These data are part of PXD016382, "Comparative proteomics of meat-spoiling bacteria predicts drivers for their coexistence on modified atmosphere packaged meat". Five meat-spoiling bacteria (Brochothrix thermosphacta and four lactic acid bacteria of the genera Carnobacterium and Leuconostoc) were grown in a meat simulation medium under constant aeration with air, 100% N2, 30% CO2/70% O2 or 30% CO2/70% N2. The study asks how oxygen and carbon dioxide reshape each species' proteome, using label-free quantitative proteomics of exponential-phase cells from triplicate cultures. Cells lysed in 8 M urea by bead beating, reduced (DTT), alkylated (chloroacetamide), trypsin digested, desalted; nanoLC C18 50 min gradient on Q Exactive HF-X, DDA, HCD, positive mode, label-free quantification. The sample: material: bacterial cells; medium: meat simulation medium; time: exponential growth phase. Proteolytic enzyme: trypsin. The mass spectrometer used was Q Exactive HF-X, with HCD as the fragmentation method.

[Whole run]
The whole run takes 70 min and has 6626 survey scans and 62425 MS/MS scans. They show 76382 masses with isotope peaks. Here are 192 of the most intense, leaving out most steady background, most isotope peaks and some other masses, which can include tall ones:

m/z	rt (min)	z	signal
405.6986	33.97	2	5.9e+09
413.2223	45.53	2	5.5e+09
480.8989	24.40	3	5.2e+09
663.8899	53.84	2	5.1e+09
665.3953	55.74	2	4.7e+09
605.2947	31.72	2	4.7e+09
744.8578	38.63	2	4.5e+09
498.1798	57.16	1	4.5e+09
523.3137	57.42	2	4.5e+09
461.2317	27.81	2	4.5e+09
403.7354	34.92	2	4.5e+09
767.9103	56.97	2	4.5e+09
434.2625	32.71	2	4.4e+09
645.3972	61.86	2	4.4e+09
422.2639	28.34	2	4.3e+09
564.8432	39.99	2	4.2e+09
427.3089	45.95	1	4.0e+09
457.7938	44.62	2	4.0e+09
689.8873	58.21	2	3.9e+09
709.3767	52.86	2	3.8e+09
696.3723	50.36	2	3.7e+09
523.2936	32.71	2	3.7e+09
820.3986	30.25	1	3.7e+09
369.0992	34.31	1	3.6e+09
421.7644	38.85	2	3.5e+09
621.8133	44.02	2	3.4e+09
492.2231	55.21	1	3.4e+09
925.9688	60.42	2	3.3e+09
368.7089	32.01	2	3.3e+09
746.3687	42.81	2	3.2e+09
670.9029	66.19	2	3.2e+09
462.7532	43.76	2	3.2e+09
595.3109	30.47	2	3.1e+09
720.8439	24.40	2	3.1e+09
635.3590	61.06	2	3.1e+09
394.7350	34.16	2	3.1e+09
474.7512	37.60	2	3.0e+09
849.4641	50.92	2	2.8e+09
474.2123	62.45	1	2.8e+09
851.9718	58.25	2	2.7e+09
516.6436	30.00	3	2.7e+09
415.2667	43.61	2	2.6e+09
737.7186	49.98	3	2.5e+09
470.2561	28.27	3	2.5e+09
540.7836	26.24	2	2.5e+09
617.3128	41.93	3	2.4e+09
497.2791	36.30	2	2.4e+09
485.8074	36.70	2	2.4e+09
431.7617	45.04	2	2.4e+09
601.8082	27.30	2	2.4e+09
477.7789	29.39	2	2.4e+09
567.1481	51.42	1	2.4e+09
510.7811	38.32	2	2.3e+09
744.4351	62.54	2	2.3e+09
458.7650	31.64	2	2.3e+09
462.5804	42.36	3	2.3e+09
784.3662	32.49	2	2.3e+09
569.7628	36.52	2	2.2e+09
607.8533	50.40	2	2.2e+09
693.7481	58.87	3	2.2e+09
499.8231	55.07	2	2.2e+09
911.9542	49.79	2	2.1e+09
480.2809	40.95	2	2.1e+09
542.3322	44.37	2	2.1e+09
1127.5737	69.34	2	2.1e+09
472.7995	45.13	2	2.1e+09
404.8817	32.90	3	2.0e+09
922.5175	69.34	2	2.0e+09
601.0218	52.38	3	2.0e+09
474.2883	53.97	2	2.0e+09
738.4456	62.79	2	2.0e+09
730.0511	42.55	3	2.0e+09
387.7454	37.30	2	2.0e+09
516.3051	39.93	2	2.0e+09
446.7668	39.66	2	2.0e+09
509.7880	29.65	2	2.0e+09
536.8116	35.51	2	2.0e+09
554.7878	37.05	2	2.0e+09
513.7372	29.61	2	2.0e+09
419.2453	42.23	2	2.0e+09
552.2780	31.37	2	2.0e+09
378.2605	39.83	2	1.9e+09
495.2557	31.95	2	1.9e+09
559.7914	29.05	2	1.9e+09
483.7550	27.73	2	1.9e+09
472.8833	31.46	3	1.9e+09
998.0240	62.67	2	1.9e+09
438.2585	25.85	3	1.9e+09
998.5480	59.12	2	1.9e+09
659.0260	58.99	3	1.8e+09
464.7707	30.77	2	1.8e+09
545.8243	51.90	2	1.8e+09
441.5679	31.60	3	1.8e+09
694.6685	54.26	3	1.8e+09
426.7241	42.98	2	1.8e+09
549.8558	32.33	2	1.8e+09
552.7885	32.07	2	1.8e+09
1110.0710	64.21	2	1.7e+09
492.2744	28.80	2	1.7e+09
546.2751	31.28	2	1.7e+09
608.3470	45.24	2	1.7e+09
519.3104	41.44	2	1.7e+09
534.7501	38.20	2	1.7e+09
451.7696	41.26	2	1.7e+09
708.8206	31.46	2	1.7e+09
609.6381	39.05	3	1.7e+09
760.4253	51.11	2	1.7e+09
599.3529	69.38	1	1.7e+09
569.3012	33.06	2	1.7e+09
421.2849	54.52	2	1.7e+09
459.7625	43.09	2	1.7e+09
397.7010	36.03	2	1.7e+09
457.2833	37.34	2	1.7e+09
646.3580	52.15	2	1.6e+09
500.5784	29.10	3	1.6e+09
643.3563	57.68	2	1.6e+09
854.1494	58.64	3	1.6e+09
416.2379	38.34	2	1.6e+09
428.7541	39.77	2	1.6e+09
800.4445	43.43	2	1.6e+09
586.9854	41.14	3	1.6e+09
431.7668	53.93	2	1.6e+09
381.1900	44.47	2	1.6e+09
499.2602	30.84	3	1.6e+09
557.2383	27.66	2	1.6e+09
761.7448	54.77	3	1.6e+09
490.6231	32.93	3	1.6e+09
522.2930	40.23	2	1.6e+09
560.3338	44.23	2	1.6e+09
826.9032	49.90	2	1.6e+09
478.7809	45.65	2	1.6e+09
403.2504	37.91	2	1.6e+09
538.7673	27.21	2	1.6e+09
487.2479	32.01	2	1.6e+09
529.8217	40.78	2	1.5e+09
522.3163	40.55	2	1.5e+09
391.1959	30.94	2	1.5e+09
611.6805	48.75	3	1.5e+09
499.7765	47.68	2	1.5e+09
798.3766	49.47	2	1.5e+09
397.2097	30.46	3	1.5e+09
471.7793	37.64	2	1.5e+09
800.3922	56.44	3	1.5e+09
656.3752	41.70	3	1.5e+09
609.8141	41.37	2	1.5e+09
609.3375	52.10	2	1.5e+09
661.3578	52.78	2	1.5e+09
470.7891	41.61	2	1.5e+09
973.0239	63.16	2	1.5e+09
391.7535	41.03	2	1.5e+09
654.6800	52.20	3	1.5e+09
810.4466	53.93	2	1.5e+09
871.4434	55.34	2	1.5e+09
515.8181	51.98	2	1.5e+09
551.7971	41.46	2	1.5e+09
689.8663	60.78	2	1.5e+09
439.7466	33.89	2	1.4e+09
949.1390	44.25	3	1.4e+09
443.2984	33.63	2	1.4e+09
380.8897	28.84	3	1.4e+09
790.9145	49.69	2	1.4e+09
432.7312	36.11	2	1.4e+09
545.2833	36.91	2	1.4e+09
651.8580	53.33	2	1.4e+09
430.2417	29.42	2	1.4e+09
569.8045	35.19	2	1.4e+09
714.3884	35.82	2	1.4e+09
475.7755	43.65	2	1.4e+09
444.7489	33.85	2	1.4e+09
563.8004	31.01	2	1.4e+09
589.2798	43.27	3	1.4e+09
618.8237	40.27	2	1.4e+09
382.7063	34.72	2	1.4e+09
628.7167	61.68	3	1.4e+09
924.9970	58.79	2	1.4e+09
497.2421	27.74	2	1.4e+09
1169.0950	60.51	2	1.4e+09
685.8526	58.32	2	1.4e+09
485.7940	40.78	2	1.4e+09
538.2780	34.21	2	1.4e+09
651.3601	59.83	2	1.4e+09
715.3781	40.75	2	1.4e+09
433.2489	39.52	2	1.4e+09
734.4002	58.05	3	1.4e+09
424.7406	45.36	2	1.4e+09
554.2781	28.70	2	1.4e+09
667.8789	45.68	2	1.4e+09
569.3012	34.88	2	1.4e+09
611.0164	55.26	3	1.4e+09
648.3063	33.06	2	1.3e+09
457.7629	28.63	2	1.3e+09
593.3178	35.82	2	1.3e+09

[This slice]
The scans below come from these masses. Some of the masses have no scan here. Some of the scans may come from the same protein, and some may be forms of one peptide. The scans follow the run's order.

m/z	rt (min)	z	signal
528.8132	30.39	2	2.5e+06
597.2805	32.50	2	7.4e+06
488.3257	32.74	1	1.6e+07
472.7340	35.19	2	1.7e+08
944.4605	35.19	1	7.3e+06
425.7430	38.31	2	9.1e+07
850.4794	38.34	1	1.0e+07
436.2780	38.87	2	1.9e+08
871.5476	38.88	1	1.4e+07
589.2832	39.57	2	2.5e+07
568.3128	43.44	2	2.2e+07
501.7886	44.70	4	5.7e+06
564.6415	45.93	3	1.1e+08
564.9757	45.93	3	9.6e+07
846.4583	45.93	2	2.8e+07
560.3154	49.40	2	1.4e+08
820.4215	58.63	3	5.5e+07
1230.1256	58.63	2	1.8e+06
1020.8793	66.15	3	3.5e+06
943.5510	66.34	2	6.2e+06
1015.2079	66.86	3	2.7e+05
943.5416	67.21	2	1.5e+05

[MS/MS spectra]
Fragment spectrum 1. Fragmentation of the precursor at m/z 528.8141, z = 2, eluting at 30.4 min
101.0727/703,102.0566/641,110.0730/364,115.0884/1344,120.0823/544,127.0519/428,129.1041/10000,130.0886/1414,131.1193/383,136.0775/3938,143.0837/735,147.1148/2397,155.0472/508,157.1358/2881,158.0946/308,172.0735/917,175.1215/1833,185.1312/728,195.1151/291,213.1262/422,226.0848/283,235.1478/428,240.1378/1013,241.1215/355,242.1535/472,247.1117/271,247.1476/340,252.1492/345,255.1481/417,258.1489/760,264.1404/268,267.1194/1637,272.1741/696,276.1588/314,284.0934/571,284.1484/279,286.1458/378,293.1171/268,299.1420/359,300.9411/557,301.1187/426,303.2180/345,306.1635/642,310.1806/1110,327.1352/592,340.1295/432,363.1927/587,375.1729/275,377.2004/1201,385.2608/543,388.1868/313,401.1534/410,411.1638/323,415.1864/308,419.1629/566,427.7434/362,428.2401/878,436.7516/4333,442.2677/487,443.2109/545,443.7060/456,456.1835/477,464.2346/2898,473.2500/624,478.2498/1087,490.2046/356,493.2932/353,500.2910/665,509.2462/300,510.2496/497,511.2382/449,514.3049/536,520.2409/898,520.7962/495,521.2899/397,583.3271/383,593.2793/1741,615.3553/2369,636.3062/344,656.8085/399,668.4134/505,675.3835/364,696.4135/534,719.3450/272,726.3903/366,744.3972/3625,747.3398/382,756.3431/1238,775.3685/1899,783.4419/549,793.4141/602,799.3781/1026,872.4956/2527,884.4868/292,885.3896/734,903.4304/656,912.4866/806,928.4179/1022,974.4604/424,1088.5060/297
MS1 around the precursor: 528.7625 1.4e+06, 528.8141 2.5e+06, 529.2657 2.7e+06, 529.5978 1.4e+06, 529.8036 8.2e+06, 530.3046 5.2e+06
Best hit: AIKETEIPR
ID confidence: 99%
Source protein: Aldo/keto reductase (RAK27_15560, A0AAW9K955)
Fragment annotation: 175.1215 is y1 +R, 272.1741 is y2 +P, 385.2608 is y3 +I, 514.3049 is y4 +E, 615.3553 is y5 +T, 744.3972 is y6 +E, 872.4956 is y7 +K, 436.7516 is y7++, 493.2932 is y8++ +I, 185.1312 is b2 +AI, 442.2677 is b4 +KE, 158.0946 is y1-NH3, 255.1481 is y2-NH3, 726.3903 is y6-H2O, 427.7434 is y7-H2O++, 428.2401 is y7-NH3++, 213.1262 is b4-NH3++, 157.1358 is a2, 102.0566 is Imm-E
Likely co-fragmented peptide: GNEYDTAMR/2 at m/z 528.73, with 172.0735 is b2, 301.1187 is b3, 306.1635 is y2, 377.2004 is y3, 478.2498 is y4, 593.2793 is y5, 756.3431 is y6, 885.3896 is y7

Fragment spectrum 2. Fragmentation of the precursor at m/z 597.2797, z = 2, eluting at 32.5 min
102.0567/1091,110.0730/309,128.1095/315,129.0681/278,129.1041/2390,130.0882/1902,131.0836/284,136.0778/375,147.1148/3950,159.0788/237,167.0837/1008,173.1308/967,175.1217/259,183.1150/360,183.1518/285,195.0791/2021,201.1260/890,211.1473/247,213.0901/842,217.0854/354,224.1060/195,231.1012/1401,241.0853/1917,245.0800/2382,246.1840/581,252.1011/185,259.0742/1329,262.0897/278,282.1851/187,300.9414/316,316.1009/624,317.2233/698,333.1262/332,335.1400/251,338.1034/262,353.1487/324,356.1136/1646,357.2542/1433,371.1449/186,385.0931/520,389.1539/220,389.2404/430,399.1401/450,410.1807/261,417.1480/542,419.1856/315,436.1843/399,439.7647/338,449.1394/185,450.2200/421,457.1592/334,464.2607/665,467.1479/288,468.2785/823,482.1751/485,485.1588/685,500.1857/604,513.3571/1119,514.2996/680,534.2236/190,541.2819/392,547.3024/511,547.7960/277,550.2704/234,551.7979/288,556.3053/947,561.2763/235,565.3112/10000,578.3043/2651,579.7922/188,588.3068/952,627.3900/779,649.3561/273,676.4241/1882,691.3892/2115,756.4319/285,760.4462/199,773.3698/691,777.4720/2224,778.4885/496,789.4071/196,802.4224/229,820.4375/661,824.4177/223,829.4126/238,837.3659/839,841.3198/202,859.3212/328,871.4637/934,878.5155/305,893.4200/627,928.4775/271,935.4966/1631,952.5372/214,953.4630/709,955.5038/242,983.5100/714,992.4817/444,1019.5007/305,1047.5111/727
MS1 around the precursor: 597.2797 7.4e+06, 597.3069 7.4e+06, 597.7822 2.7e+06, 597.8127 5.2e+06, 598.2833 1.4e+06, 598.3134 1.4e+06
Best hit: EEDELNM[+15.9949]AVK
ID confidence: 99%
Source protein: Aldo/keto reductase (RAK27_15560, A0AAW9K955)
Fragment annotation: 147.1148 is y1 +K, 246.1840 is y2 +V, 317.2233 is y3 +A, 464.2607 is y4 +M[+15.9949], 578.3043 is y5 +N, 691.3892 is y6 +L, 820.4375 is y7 +E, 129.1041 is y1-H2O, 130.0882 is y1-NH3, 561.2763 is y5-NH3, 627.3900 is y6-CH4SO, 756.4319 is y7-CH4SO, 802.4224 is y7-H2O, 871.4637 is y8-CH4SO, 241.0853 is b2-H2O, 356.1136 is b3-H2O, 485.1588 is b4-H2O, 859.3212 is b7-H2O, 102.0567 is a1, 231.1012 is a2, 333.1262 is internal NM[+15.9949]A

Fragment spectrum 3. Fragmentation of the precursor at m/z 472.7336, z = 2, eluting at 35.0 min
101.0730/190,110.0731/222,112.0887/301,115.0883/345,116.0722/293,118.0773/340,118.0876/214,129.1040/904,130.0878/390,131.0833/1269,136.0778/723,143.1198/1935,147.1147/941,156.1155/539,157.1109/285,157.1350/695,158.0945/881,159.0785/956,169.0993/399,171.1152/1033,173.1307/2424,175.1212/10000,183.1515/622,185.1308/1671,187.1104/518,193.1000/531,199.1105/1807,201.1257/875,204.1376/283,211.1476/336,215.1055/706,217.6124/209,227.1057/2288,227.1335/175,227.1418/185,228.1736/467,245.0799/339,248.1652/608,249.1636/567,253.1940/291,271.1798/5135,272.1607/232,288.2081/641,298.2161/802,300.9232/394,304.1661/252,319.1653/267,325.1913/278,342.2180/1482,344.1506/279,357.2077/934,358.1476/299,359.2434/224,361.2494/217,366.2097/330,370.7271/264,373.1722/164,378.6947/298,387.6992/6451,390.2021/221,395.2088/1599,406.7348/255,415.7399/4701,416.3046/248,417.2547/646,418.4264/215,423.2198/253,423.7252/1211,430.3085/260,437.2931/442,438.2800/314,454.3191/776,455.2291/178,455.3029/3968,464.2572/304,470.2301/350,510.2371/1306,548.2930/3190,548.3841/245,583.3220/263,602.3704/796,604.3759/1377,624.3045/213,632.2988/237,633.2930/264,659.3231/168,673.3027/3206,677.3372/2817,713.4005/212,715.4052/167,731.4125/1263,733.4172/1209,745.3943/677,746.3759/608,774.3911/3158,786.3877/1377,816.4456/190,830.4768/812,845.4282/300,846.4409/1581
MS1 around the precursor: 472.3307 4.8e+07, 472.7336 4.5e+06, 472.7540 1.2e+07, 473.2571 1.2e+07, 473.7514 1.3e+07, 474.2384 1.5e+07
Best hit: SAIYDGYR
ID confidence: 98%
Source protein: Aldo/keto reductase (RAK27_15560, A0AAW9K955)
Fragment annotation: 175.1212 is y1 +R, 395.2088 is y3 +GY, 510.2371 is y4 +D, 673.3027 is y5 +Y, 786.3877 is y6 +I, 159.0785 is b2 +SA, 272.1607 is b3 +I, 157.1109 is y1-H2O, 158.0945 is y1-NH3, 131.0833 is a2, 112.0887 is Imm-R-NH3, 136.0778 is Imm-Y

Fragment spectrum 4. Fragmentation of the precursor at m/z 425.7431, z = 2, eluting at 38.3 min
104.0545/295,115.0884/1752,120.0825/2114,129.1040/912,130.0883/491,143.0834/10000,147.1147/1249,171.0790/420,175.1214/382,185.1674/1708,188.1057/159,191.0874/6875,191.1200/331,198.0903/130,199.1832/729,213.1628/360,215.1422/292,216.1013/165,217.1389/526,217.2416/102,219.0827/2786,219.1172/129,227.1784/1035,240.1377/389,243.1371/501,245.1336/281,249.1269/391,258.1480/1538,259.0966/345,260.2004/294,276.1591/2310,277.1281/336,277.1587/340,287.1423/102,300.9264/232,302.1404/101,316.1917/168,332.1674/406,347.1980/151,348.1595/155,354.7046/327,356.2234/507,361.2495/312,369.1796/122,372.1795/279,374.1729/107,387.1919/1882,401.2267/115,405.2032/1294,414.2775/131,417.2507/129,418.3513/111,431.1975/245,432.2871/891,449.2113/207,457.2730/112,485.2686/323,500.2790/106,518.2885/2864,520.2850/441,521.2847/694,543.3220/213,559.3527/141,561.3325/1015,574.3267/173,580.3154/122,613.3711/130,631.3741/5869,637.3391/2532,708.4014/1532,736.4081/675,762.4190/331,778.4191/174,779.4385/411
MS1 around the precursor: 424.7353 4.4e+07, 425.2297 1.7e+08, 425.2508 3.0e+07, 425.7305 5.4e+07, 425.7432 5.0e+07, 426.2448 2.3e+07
Best hit: AAFEATLK
ID confidence: 99%
Source protein: Aldo/keto reductase (RAK27_15560, A0AAW9K955)
Fragment annotation: 147.1147 is y1 +K, 260.2004 is y2 +L, 361.2495 is y3 +T, 432.2871 is y4 +A, 561.3325 is y5 +E, 708.4014 is y6 +F, 354.7046 is y6++, 779.4385 is y7 +A, 143.0834 is b2 +AA, 129.1040 is y1-H2O, 130.0883 is y1-NH3, 414.2775 is y4-H2O, 543.3220 is y5-H2O, 762.4190 is y7-NH3, 115.0884 is a2, 302.1404 is internal EAT, 348.1595 is internal AFE, 449.2113 is internal FEAT, 120.0825 is Imm-F
Likely co-fragmented peptide: SMLLEEK/2 at m/z 425.23, with 219.0827 is b2, 276.1591 is y2, 332.1674 is b3, 405.2032 is y3, 518.2885 is y4, 631.3741 is y5

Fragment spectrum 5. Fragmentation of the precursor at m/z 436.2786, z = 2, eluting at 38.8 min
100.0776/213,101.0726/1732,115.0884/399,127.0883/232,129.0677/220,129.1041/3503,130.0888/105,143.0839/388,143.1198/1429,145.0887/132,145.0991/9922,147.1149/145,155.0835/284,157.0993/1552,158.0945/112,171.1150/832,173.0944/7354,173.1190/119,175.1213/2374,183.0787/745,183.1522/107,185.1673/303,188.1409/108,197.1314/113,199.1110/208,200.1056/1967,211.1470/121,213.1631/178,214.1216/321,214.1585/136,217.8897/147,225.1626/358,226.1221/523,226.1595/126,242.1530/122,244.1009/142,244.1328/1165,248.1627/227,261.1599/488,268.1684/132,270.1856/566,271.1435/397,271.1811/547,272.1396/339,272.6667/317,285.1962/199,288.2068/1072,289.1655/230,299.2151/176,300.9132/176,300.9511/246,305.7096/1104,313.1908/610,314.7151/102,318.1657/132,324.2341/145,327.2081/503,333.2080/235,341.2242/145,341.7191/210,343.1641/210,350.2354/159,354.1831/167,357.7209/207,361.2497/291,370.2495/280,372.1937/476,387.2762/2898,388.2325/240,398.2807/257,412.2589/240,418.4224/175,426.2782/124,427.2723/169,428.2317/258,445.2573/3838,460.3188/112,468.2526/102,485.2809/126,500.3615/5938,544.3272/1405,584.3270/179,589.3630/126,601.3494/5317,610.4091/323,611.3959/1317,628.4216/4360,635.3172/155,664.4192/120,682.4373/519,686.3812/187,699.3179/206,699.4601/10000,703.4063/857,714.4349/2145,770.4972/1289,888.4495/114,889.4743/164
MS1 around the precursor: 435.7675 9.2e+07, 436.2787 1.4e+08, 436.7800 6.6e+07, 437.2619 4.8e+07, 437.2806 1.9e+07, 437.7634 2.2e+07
Best hit: TAAQIVLR
ID confidence: 99%
Source protein: Aldo/keto reductase (RAK27_15560, A0AAW9K955)
Fragment annotation: 175.1213 is y1 +R, 288.2068 is y2 +L, 387.2762 is y3 +V, 500.3615 is y4 +I, 628.4216 is y5 +Q, 314.7151 is y5++, 699.4601 is y6 +A, 350.2354 is y6++, 770.4972 is y7 +A, 173.0944 is b2 +TA, 244.1328 is b3 +A, 372.1937 is b4 +Q, 485.2809 is b5 +I, 158.0945 is y1-NH3, 271.1811 is y2-NH3, 370.2495 is y3-NH3, 611.3959 is y5-NH3, 682.4373 is y6-NH3, 341.7191 is y6-NH3++, 155.0835 is b2-H2O, 226.1221 is b3-H2O, 354.1831 is b4-H2O, 468.2526 is b5-NH3, 145.0991 is a2, 427.2723 is precursor-H2O++, 115.0884 is internal AA-CO, 143.0839 is internal AA, 185.1673 is internal IV-CO, 200.1056 is internal AQ, 213.1631 is internal IV, 214.1585 is internal QI-CO, 242.1530 is internal QI, 271.1435 is internal AAQ, 313.1908 is internal AQI, 341.2242 is internal QIV, 412.2589 is internal AQIV, 101.0726 is Imm-Q

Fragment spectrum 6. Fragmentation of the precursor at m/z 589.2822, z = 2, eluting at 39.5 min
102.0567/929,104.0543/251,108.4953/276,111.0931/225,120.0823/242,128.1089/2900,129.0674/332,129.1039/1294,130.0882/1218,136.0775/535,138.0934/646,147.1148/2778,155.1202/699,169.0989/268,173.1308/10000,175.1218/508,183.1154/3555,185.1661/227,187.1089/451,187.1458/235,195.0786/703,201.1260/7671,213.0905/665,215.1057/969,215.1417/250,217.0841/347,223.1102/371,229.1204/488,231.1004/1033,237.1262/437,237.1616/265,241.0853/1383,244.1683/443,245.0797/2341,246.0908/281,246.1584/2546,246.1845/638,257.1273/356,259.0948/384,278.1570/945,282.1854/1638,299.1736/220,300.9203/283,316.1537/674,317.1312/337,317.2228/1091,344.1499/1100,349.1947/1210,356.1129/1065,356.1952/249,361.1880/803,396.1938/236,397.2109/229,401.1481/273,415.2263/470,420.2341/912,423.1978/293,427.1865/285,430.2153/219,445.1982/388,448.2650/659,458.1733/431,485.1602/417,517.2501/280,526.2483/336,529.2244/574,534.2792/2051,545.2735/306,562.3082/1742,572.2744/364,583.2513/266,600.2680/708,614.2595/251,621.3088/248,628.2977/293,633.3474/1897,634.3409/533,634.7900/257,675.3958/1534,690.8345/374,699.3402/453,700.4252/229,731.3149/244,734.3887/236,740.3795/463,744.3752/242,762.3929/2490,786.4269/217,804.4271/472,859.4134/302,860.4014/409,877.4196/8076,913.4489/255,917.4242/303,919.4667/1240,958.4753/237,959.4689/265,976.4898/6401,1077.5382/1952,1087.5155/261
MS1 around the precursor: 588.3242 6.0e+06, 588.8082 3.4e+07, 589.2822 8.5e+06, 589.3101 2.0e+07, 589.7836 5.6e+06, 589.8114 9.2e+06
Relative to scan 2, this peptide measures about 16.00 Da lighter. The peaks in common include that scan's y1, y2 and y3. Shifted by that mass: scan 2's y4 to 448.2650, y5 to 562.3082, y6 to 675.3958.
Best hit: EEDELNMAVK
ID confidence: 99%
Source protein: Aldo/keto reductase (RAK27_15560, A0AAW9K955)
Fragment annotation: 147.1148 is y1 +K, 246.1845 is y2 +V, 317.2228 is y3 +A, 448.2650 is y4 +M, 562.3082 is y5 +N, 675.3958 is y6 +L, 919.4667 is y8 +DE, 259.0948 is b2 +EE, 129.1039 is y1-H2O, 130.0882 is y1-NH3, 786.4269 is y7-H2O, 241.0853 is b2-H2O, 356.1129 is b3-H2O, 485.1602 is b4-H2O, 102.0567 is a1, 231.1004 is a2, 104.0543 is Imm-M
Likely co-fragmented peptide: VTVDEVNAAMK/2 at m/z 588.81, with 201.1260 is b2, 278.1570 is y2, 349.1947 is y3, 415.2263 is b4, 420.2341 is y4, 534.2792 is y5, 633.3474 is y6, 762.3929 is y7, 877.4196 is y8, 976.4898 is y9, 1077.5382 is y10

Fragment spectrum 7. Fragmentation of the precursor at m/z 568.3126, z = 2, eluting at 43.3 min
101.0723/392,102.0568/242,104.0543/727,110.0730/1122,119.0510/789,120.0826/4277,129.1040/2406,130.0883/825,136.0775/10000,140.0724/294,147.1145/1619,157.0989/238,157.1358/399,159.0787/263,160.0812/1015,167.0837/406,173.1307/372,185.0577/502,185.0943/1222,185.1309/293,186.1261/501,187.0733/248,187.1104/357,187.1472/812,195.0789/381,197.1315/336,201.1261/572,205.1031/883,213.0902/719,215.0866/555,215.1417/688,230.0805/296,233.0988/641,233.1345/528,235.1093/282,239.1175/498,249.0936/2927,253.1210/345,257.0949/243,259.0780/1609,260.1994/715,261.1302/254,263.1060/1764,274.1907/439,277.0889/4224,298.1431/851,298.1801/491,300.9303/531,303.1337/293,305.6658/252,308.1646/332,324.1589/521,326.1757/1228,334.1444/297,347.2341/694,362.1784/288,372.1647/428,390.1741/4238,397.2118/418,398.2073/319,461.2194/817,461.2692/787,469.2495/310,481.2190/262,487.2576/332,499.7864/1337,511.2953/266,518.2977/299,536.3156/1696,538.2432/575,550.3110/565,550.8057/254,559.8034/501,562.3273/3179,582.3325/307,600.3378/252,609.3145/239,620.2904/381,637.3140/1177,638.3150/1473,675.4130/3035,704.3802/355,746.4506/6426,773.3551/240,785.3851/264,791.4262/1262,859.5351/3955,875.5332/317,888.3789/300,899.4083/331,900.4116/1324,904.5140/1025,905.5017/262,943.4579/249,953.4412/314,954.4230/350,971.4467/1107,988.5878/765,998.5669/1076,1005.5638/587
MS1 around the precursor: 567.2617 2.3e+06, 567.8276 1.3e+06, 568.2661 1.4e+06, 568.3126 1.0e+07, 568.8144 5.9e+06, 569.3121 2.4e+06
Best hit: M[+15.9949]ELAITNSLK
ID confidence: 99%
Source protein: Aldo/keto reductase (RAK27_15560, A0AAW9K955)
Fragment annotation: 147.1145 is y1 +K, 260.1994 is y2 +L, 347.2341 is y3 +S, 562.3273 is y5 +TN, 675.4130 is y6 +I, 746.4506 is y7 +A, 859.5351 is y8 +L, 988.5878 is y9 +E, 277.0889 is b2 +M[+15.9949]E, 390.1741 is b3 +L, 129.1040 is y1-H2O, 130.0883 is y1-NH3, 213.0902 is b2-CH4SO, 259.0780 is b2-H2O, 326.1757 is b3-CH4SO, 372.1647 is b3-H2O, 397.2118 is b4-CH4SO, 249.0936 is a2, 362.1784 is a3, 536.3156 is precursor-CH4SO++, 559.8034 is precursor-NH3++, 303.1337 is internal TNS, 102.0568 is Imm-E, 104.0543 is Imm-M

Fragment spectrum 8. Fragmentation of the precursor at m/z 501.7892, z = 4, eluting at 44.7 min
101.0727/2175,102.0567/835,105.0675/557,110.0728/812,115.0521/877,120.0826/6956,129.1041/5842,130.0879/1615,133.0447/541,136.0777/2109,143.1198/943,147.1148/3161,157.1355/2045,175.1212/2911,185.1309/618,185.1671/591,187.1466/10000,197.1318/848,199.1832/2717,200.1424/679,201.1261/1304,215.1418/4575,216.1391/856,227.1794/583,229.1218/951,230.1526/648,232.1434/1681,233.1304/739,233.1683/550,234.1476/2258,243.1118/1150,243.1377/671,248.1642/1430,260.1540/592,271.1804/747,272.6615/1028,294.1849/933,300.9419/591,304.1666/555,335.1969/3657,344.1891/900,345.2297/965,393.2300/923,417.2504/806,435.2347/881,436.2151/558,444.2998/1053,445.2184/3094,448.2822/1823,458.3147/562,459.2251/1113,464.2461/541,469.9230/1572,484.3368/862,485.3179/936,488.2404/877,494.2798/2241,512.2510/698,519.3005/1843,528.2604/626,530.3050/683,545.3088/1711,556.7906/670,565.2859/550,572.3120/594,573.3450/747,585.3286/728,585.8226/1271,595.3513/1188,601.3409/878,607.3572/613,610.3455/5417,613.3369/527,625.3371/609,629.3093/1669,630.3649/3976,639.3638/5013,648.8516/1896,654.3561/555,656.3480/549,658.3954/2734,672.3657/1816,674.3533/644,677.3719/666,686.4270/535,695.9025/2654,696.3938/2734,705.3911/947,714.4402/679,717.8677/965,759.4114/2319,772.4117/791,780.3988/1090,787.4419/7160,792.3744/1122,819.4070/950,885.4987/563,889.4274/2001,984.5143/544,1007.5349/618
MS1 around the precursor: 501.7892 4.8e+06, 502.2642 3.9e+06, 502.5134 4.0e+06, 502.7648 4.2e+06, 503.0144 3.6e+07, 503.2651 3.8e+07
Best hit: AIKETEIPREELFITSK
ID confidence: 99%
Source protein: Aldo/keto reductase (RAK27_15560, A0AAW9K955)
Fragment annotation: 147.1148 is y1 +K, 234.1476 is y2 +S, 335.1969 is y3 +T, 448.2822 is y4 +I, 595.3513 is y5 +F, 610.3455 is y10++, 185.1309 is b2 +AI, 672.3657 is b6, 393.2300 is b7++ +I, 648.8516 is b11++, 705.3911 is b12++ +L, 129.1041 is y1-H2O, 130.0879 is y1-NH3, 216.1391 is y2-H2O, 601.3409 is y10-H2O++, 654.3561 is b6-H2O, 696.3938 is b12-H2O++, 157.1355 is a2, 488.2404 is internal KETE, 512.2510 is internal PREE, 625.3371 is internal PREEL, 772.4117 is internal PREELF, 102.0567 is Imm-E, 120.0826 is Imm-F

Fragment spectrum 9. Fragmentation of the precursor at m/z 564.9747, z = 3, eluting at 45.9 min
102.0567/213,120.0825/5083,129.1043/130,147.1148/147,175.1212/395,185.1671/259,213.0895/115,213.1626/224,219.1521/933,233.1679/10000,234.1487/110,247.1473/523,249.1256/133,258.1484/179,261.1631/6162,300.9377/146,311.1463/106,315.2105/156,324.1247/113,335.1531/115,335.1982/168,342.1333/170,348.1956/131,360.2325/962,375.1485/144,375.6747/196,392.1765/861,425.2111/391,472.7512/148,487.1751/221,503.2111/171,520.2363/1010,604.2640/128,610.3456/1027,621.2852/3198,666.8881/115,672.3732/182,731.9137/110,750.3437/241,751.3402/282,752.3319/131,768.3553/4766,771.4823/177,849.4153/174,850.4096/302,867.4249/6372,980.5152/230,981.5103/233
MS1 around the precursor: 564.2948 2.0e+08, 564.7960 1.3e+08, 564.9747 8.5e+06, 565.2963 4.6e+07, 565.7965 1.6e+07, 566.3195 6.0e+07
Best hit: ETEIPREELFITSK via the M+1 peak
ID confidence: 85%
Could also be: another sequence or form, probability 15%
Source protein: Aldo/keto reductase (RAK27_15560, A0AAW9K955)
Fragment annotation: 147.1148 is y1 +K, 234.1487 is y2 +S, 335.1982 is y3 +T, 610.3456 is y10++, 666.8881 is y11++ +I, 129.1043 is y1-H2O, 213.0895 is b2-H2O, 342.1333 is b3-H2O, 102.0567 is a1, 120.0825 is Imm-F

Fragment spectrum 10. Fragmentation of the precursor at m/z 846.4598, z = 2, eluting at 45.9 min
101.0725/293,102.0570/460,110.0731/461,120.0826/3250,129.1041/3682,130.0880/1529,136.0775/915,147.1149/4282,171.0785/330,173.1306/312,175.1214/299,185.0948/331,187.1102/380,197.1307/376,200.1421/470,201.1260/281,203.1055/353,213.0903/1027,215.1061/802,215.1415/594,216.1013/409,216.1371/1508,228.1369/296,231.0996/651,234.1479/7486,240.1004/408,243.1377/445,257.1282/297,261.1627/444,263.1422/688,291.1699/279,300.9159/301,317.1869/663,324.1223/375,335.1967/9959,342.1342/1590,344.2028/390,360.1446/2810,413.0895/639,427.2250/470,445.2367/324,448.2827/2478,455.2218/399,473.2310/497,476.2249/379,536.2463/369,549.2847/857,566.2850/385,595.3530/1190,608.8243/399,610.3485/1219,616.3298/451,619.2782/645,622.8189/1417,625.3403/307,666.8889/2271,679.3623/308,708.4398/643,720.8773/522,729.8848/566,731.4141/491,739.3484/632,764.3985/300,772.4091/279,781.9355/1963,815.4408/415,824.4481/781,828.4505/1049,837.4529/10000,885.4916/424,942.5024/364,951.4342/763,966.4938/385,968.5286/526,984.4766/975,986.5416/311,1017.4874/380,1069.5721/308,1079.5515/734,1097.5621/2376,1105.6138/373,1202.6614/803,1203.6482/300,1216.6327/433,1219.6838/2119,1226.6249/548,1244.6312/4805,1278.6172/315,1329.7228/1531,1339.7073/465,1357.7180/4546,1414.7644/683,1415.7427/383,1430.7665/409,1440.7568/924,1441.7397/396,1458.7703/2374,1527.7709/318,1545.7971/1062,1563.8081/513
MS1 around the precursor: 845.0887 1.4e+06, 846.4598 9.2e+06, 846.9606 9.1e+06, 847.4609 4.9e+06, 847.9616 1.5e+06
Against scan 8, the neutral mass is about 312.22 Da lighter. Recurring here: scan 8's y1, y2, y3, y4, y5 and y10++. Moved by the same mass, divided by the ion's charge: scan 8's b6 to 360.1446 (b3 here), b12++ to 549.2847 (b9++ here).
Best hit: ETEIPREELFITSK
ID confidence: 99%
Source protein: Aldo/keto reductase (RAK27_15560, A0AAW9K955)
Fragment annotation: 147.1149 is y1 +K, 234.1479 is y2 +S, 335.1967 is y3 +T, 448.2827 is y4 +I, 595.3530 is y5 +F, 708.4398 is y6 +L, 1219.6838 is y10, 610.3485 is y10++, 666.8889 is y11++ +I, 731.4141 is y12++ +E, 781.9355 is y13++ +T, 231.0996 is b2 +ET, 360.1446 is b3 +E, 473.2310 is b4 +I, 984.4766 is b8, 1097.5621 is b9 +L, 549.2847 is b9++, 1244.6312 is b10 +F, 622.8189 is b10++, 1357.7180 is b11 +I, 679.3623 is b11++, 1458.7703 is b12 +T, 729.8848 is b12++, 1545.7971 is b13 +S, 129.1041 is y1-H2O, 130.0880 is y1-NH3, 216.1371 is y2-H2O, 317.1869 is y3-H2O, 1105.6138 is y9-NH3, 1202.6614 is y10-NH3, 213.0903 is b2-H2O, 342.1342 is b3-H2O, 455.2218 is b4-H2O, 1079.5515 is b9-H2O, 1226.6249 is b10-H2O, 1339.7073 is b11-H2O, 1440.7568 is b12-H2O, 1441.7397 is b12-NH3, 720.8773 is b12-H2O++, 764.3985 is b13-H2O++, 102.0570 is a1, 203.1055 is a2, 445.2367 is a4, 1069.5721 is a9, 1216.6327 is a10, 1329.7228 is a11, 1430.7665 is a12, 837.4529 is precursor-H2O++, 197.1307 is internal IT-H2O, 215.1415 is internal IT, 243.1377 is internal EI, 261.1627 is internal LF, 625.3403 is internal PREEL, 772.4091 is internal PREELF, 120.0826 is Imm-F

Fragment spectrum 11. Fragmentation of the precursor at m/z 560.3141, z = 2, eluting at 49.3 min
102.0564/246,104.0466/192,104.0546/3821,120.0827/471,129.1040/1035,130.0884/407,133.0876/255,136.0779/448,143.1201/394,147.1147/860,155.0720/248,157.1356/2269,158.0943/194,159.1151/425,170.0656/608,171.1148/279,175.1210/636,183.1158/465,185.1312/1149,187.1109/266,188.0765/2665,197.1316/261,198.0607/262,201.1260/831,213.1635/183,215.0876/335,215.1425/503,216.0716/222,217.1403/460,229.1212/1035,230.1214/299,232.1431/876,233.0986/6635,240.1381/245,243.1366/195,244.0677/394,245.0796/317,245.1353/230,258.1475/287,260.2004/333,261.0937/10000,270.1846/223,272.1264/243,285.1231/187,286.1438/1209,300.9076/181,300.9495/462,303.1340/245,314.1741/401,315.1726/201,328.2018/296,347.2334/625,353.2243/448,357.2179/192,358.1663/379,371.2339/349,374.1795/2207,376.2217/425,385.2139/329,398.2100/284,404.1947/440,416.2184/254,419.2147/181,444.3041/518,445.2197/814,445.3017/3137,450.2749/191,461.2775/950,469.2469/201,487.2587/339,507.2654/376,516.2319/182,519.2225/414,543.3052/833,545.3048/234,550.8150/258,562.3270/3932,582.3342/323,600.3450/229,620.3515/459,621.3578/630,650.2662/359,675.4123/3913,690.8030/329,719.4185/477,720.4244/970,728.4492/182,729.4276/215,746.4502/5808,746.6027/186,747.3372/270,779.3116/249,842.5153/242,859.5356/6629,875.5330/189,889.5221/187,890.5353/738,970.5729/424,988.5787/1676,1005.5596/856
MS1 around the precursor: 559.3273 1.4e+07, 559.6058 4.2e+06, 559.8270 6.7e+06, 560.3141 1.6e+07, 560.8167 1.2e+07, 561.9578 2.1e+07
Against scan 7, the neutral mass is about 16.00 Da lighter. Shared peaks include that scan's y1, y2, y3, y5, y6, y7, y8 and y9. Shifted by that mass: that scan's b2 to 261.0937, b3 to 374.1795.
Best hit: MELAITNSLK
ID confidence: 99%
Source protein: Aldo/keto reductase (RAK27_15560, A0AAW9K955)
Fragment annotation: 147.1147 is y1 +K, 260.2004 is y2 +L, 347.2334 is y3 +S, 461.2775 is y4 +N, 562.3270 is y5 +T, 675.4123 is y6 +I, 746.4502 is y7 +A, 859.5356 is y8 +L, 988.5787 is y9 +E, 261.0937 is b2 +ME, 374.1795 is b3 +L, 445.2197 is b4 +A, 129.1040 is y1-H2O, 130.0884 is y1-NH3, 545.3048 is y5-NH3, 729.4276 is y7-NH3, 842.5153 is y8-NH3, 970.5729 is y9-H2O, 233.0986 is a2, 157.1356 is internal LA-CO, 183.1158 is internal SL-H2O, 185.1312 is internal LA, 197.1316 is internal IT-H2O, 201.1260 is internal SL, 215.1425 is internal IT, 243.1366 is internal EL, 285.1231 is internal TNS-H2O, 303.1340 is internal TNS, 314.1741 is internal ELA, 315.1726 is internal NSL, 416.2184 is internal ITNS, 102.0564 is Imm-E, 104.0546 is Imm-M
Likely co-fragmented peptide: IDGLVIMTQK/2 at m/z 559.33, with 229.1212 is b2, 286.1438 is b3, 376.2217 is y3, 507.2654 is y4, 620.3515 is y5, 719.4185 is y6

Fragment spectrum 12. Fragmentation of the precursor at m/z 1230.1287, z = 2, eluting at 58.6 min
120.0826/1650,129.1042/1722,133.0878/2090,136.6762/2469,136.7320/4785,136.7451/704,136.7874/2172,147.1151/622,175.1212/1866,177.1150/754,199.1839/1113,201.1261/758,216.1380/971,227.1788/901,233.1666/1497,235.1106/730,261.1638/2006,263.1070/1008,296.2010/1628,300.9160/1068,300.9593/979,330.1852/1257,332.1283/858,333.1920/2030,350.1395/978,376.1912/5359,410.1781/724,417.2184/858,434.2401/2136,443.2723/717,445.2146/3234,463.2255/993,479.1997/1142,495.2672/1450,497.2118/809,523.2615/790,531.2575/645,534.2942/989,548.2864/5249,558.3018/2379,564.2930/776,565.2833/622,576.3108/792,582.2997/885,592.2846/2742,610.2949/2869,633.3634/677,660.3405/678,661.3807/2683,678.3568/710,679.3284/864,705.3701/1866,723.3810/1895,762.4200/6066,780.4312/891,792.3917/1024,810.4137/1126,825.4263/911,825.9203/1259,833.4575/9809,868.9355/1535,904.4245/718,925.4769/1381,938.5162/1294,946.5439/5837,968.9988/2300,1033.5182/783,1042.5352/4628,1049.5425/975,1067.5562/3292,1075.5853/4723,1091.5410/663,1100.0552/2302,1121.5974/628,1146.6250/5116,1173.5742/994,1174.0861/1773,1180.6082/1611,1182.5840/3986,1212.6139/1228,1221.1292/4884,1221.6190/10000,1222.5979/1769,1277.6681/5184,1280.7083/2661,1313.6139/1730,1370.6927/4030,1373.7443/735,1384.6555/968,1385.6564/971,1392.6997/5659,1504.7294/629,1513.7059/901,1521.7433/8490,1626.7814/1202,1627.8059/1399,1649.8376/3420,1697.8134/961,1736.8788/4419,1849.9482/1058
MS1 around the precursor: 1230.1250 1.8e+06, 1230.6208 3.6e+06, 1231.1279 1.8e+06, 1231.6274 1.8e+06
Best hit: IFDFSLSKEDMAEIATLNTGTR
ID confidence: 99%
Source protein: Aldo/keto reductase (RAK27_15560, A0AAW9K955)
Fragment annotation: 175.1212 is y1 +R, 333.1920 is y3 +GT, 434.2401 is y4 +T, 548.2864 is y5 +N, 762.4200 is y7 +TL, 833.4575 is y8 +A, 946.5439 is y9 +I, 1075.5853 is y10 +E, 1146.6250 is y11 +A, 1277.6681 is y12 +M, 1392.6997 is y13 +D, 1521.7433 is y14 +E, 1649.8376 is y15 +K, 825.4263 is y15++, 1736.8788 is y16 +S, 868.9355 is y16++, 1849.9482 is y17 +L, 925.4769 is y17++, 968.9988 is y18++ +S, 1042.5352 is y19++ +F, 1100.0552 is y20++ +D, 1173.5742 is y21++ +F, 261.1638 is b2 +IF, 376.1912 is b3 +D, 523.2615 is b4 +F, 610.2949 is b5 +S, 723.3810 is b6 +L, 810.4137 is b7 +S, 938.5162 is b8 +K, 1067.5562 is b9 +E, 1182.5840 is b10 +D, 1313.6139 is b11 +M, 1384.6555 is b12 +A, 1513.7059 is b13 +E, 1626.7814 is b14 +I, 1697.8134 is b15 +A, 417.2184 is y4-NH3, 531.2575 is y5-NH3, 1504.7294 is y14-NH3, 1033.5182 is y19-H2O++, 1091.5410 is y20-NH3++, 592.2846 is b5-H2O, 705.3701 is b6-H2O, 1049.5425 is b9-H2O, 233.1666 is a2, 495.2672 is a4, 582.2997 is a5, 1221.1292 is precursor-H2O++, 1221.6190 is precursor-NH3++, 201.1261 is internal SL, 216.1380 is internal SK, 235.1106 is internal FS, 263.1070 is internal FD, 332.1283 is internal DFS-H2O, 350.1395 is internal DFS, 410.1781 is internal FDF, 445.2146 is internal MAEI, 463.2255 is internal DFSL, 497.2118 is internal FDFS, 120.0826 is Imm-F, 1174.0861 is y21++ isotope, 1385.6564 is b12 isotope

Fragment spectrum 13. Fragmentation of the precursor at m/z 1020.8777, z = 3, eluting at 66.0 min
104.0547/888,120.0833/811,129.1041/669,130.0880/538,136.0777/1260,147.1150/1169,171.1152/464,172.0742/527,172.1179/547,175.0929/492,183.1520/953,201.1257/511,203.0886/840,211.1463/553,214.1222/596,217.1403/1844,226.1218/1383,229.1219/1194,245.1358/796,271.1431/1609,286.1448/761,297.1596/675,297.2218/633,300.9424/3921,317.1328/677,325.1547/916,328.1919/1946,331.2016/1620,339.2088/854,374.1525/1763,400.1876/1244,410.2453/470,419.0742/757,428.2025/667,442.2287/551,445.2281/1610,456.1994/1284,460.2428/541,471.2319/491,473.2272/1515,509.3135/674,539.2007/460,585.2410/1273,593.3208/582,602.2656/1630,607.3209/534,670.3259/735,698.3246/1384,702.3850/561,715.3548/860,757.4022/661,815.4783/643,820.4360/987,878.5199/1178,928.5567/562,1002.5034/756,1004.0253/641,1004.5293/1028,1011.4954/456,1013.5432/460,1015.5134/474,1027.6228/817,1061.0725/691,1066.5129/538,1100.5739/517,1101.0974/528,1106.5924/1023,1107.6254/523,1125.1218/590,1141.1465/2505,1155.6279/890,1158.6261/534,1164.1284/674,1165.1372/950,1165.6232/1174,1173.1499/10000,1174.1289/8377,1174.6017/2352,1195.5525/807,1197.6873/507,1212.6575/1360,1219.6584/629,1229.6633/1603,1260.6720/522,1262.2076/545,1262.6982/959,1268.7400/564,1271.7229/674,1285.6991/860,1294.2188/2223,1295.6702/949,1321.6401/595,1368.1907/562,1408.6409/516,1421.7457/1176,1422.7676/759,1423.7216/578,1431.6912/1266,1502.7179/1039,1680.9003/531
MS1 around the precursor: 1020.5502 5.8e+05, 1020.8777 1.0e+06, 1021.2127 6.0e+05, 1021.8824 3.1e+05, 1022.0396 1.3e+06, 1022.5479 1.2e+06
Best hit: MANGVEIPQLGLGVFLVKEEDELNM[+15.9949]AVK via the M+1 peak
ID confidence: 90%
Source protein: Aldo/keto reductase (RAK27_15560, A0AAW9K955)
Fragment annotation: 147.1150 is y1 +K, 820.4360 is y7, 1321.6401 is y11, 1680.9003 is y14 +FLV, 1004.0253 is y18++, 1173.1499 is y21++ +PQL, 1229.6633 is y22++ +I, 1294.2188 is y23++ +E, 203.0886 is b2 +MA, 317.1328 is b3 +N, 374.1525 is b4 +G, 473.2272 is b5 +V, 602.2656 is b6 +E, 715.3548 is b7 +I, 129.1041 is y1-H2O, 130.0880 is y1-NH3, 1141.1465 is y21-CH4SO++, 1164.1284 is y21-H2O++, 1197.6873 is y22-CH4SO++, 1262.2076 is y23-CH4SO++, 1285.6991 is y23-NH3++, 456.1994 is b5-NH3, 585.2410 is b6-NH3, 698.3246 is b7-NH3, 175.0929 is a2, 445.2281 is a5, 104.0547 is Imm-M, 120.0833 is Imm-F, 1004.5293 is y18++ isotope, 1262.6982 is y23-CH4SO++ isotope

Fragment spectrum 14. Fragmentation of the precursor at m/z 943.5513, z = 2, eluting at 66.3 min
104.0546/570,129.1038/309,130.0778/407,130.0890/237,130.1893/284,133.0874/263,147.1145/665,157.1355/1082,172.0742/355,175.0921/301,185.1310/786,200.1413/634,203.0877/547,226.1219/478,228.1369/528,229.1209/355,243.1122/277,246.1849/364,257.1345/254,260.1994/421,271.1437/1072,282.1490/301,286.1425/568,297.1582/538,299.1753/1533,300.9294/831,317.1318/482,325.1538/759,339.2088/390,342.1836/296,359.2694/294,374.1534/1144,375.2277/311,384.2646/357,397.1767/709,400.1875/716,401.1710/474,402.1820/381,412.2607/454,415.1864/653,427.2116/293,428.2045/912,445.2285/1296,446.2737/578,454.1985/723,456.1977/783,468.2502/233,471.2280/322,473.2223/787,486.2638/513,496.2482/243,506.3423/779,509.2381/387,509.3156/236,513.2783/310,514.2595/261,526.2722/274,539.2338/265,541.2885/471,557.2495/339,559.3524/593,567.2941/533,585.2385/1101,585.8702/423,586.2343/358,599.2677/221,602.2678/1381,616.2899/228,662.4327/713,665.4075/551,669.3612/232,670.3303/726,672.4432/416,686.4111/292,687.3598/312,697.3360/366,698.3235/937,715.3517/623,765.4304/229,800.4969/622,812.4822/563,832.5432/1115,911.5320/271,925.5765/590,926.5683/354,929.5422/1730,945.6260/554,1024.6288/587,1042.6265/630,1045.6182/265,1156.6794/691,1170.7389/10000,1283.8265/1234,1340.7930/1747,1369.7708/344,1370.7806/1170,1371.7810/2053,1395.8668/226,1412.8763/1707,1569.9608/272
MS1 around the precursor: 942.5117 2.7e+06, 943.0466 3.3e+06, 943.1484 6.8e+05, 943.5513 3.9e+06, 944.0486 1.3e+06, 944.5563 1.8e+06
Best hit: MANGVEIPQLGLGVFLVK via the M+1 peak
ID confidence: 99%
Source protein: Aldo/keto reductase (RAK27_15560, A0AAW9K955)
Fragment annotation: 147.1145 is y1 +K, 246.1849 is y2 +V, 359.2694 is y3 +L, 506.3423 is y4 +F, 662.4327 is y6 +GV, 832.5432 is y8 +GL, 945.6260 is y9 +L, 1170.7389 is y11 +PQ, 585.8702 is y11++, 1283.8265 is y12 +I, 1412.8763 is y13 +E, 203.0877 is b2 +MA, 317.1318 is b3 +N, 374.1534 is b4 +G, 473.2223 is b5 +V, 602.2678 is b6 +E, 715.3517 is b7 +I, 129.1038 is y1-H2O, 130.0890 is y1-NH3, 456.1977 is b5-NH3, 585.2385 is b6-NH3, 697.3360 is b7-H2O, 698.3235 is b7-NH3, 175.0921 is a2, 445.2285 is a5, 687.3598 is a7, 228.1369 is internal GLG, 243.1122 is internal ANG, 271.1437 is internal NGV, 286.1425 is internal GVE, 299.1753 is internal QLG, 339.2088 is internal IPQ, 342.1836 is internal ANGV, 400.1875 is internal NGVE, 412.2607 is internal QLGL, 468.2502 is internal EIPQ, 509.3156 is internal PQLGL, 104.0546 is Imm-M

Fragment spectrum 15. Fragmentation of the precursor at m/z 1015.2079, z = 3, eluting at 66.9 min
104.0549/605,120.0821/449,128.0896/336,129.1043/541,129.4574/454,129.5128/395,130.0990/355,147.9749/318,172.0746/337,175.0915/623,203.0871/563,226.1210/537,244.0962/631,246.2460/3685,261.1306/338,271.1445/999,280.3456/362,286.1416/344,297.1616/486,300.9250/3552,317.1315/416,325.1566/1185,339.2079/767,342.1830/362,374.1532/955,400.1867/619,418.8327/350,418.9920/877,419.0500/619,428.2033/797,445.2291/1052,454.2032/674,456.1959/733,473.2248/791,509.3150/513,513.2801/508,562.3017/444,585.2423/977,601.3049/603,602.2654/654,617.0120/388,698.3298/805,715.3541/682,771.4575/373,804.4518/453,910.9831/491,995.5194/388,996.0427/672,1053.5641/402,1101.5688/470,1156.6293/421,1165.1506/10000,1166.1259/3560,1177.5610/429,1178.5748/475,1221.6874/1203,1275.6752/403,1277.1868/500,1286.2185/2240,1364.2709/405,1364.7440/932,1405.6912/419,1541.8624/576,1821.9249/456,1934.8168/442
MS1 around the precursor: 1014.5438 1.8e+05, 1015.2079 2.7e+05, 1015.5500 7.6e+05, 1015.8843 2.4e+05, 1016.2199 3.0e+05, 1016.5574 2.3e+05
Best hit: MANGVEIPQLGLGVFLVKEEDELNMAVK
ID confidence: 90%
Source protein: Aldo/keto reductase (RAK27_15560, A0AAW9K955)
Fragment annotation: 562.3017 is y5, 804.4518 is y7 +EL, 1177.5610 is y10 +EED, 910.9831 is y16++, 996.0427 is y18++ +GL, 1165.1506 is y21++ +PQL, 1221.6874 is y22++ +I, 1286.2185 is y23++ +E, 1364.2709 is y25++ +GV, 203.0871 is b2 +MA, 317.1315 is b3 +N, 374.1532 is b4 +G, 473.2248 is b5 +V, 602.2654 is b6 +E, 715.3541 is b7 +I, 1053.5641 is b10 +PQL, 129.1043 is y1-H2O, 1156.6293 is y21-NH3++, 1277.1868 is y23-H2O++, 456.1959 is b5-NH3, 585.2423 is b6-NH3, 698.3298 is b7-NH3, 175.0915 is a2, 445.2291 is a5, 271.1445 is internal NGV, 286.1416 is internal GVE, 339.2079 is internal IPQ, 342.1830 is internal ANGV, 400.1867 is internal NGVE, 509.3150 is internal PQLGL, 104.0549 is Imm-M, 120.0821 is Imm-F

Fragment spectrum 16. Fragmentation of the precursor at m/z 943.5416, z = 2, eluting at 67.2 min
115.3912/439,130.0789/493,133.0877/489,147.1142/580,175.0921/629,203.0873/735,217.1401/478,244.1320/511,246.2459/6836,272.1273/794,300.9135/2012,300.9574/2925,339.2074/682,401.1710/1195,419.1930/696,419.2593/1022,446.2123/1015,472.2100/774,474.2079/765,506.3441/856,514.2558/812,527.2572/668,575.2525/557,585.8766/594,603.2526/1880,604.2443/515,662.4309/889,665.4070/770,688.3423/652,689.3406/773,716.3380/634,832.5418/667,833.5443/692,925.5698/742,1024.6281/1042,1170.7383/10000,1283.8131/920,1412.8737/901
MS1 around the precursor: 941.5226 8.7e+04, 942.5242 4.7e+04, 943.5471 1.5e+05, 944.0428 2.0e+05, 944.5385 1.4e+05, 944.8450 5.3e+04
Best hit: MAN[+0.9840]GVEIPQLGLGVFLVK
ID confidence: 85%
Could also be: another sequence or form, probability 15%
Source protein: Aldo/keto reductase (RAK27_15560, A0AAW9K955)
Fragment annotation: 147.1142 is y1 +K, 506.3441 is y4 +FLV, 662.4309 is y6 +GV, 832.5418 is y8 +GL, 1170.7383 is y11 +PQL, 585.8766 is y11++, 1283.8131 is y12 +I, 1412.8737 is y13 +E, 203.0873 is b2 +MA, 474.2079 is b5 +N[+0.9840]GV, 603.2526 is b6 +E, 716.3380 is b7 +I, 175.0921 is a2, 446.2123 is a5, 575.2525 is a6, 688.3423 is a7, 272.1273 is internal N[+0.9840]GV, 339.2074 is internal IPQ, 401.1710 is internal N[+0.9840]GVE, 833.5443 is y8 isotope

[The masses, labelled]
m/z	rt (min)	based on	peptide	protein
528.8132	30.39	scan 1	AIKETEIPR	Aldo/keto reductase (A0AAW9K955)
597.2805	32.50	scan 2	EEDELNM[+15.9949]AVK	Aldo/keto reductase (A0AAW9K955)
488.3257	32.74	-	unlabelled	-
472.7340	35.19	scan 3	SAIYDGYR	Aldo/keto reductase (A0AAW9K955)
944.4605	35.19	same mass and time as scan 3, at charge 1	SAIYDGYR	Aldo/keto reductase (A0AAW9K955)
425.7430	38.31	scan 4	AAFEATLK	Aldo/keto reductase (A0AAW9K955)
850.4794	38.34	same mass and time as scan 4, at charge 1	AAFEATLK	Aldo/keto reductase (A0AAW9K955)
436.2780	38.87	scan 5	TAAQIVLR	Aldo/keto reductase (A0AAW9K955)
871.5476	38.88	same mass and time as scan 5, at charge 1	TAAQIVLR	Aldo/keto reductase (A0AAW9K955)
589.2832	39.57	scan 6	EEDELNMAVK	Aldo/keto reductase (A0AAW9K955)
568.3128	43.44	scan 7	M[+15.9949]ELAITNSLK	Aldo/keto reductase (A0AAW9K955)
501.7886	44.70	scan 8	AIKETEIPREELFITSK	Aldo/keto reductase (A0AAW9K955)
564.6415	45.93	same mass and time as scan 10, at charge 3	ETEIPREELFITSK	Aldo/keto reductase (A0AAW9K955)
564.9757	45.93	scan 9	ETEIPREELFITSK via the M+1 peak	Aldo/keto reductase (A0AAW9K955)
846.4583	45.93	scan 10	ETEIPREELFITSK	Aldo/keto reductase (A0AAW9K955)
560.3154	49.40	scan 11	MELAITNSLK	Aldo/keto reductase (A0AAW9K955)
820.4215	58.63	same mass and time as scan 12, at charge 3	IFDFSLSKEDMAEIATLNTGTR	Aldo/keto reductase (A0AAW9K955)
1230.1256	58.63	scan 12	IFDFSLSKEDMAEIATLNTGTR	Aldo/keto reductase (A0AAW9K955)
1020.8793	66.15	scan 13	MANGVEIPQLGLGVFLVKEEDELNM[+15.9949]AVK via the M+1 peak	Aldo/keto reductase (A0AAW9K955)
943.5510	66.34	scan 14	MANGVEIPQLGLGVFLVK via the M+1 peak	Aldo/keto reductase (A0AAW9K955)
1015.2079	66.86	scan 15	MANGVEIPQLGLGVFLVKEEDELNMAVK	Aldo/keto reductase (A0AAW9K955)
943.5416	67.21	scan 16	MAN[+0.9840]GVEIPQLGLGVFLVK	Aldo/keto reductase (A0AAW9K955)

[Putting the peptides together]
- Scans 1, 2, 3, 4, 5, 6, 7, 8, 9, 10, 11, 12, 13, 14, 15 and 16: 11 peptides of Aldo/keto reductase (RAK27_15560, A0AAW9K955). These scans cover residues 1-46, 63-79, 92-99, 214-221 and 246-267 of its 286 residues.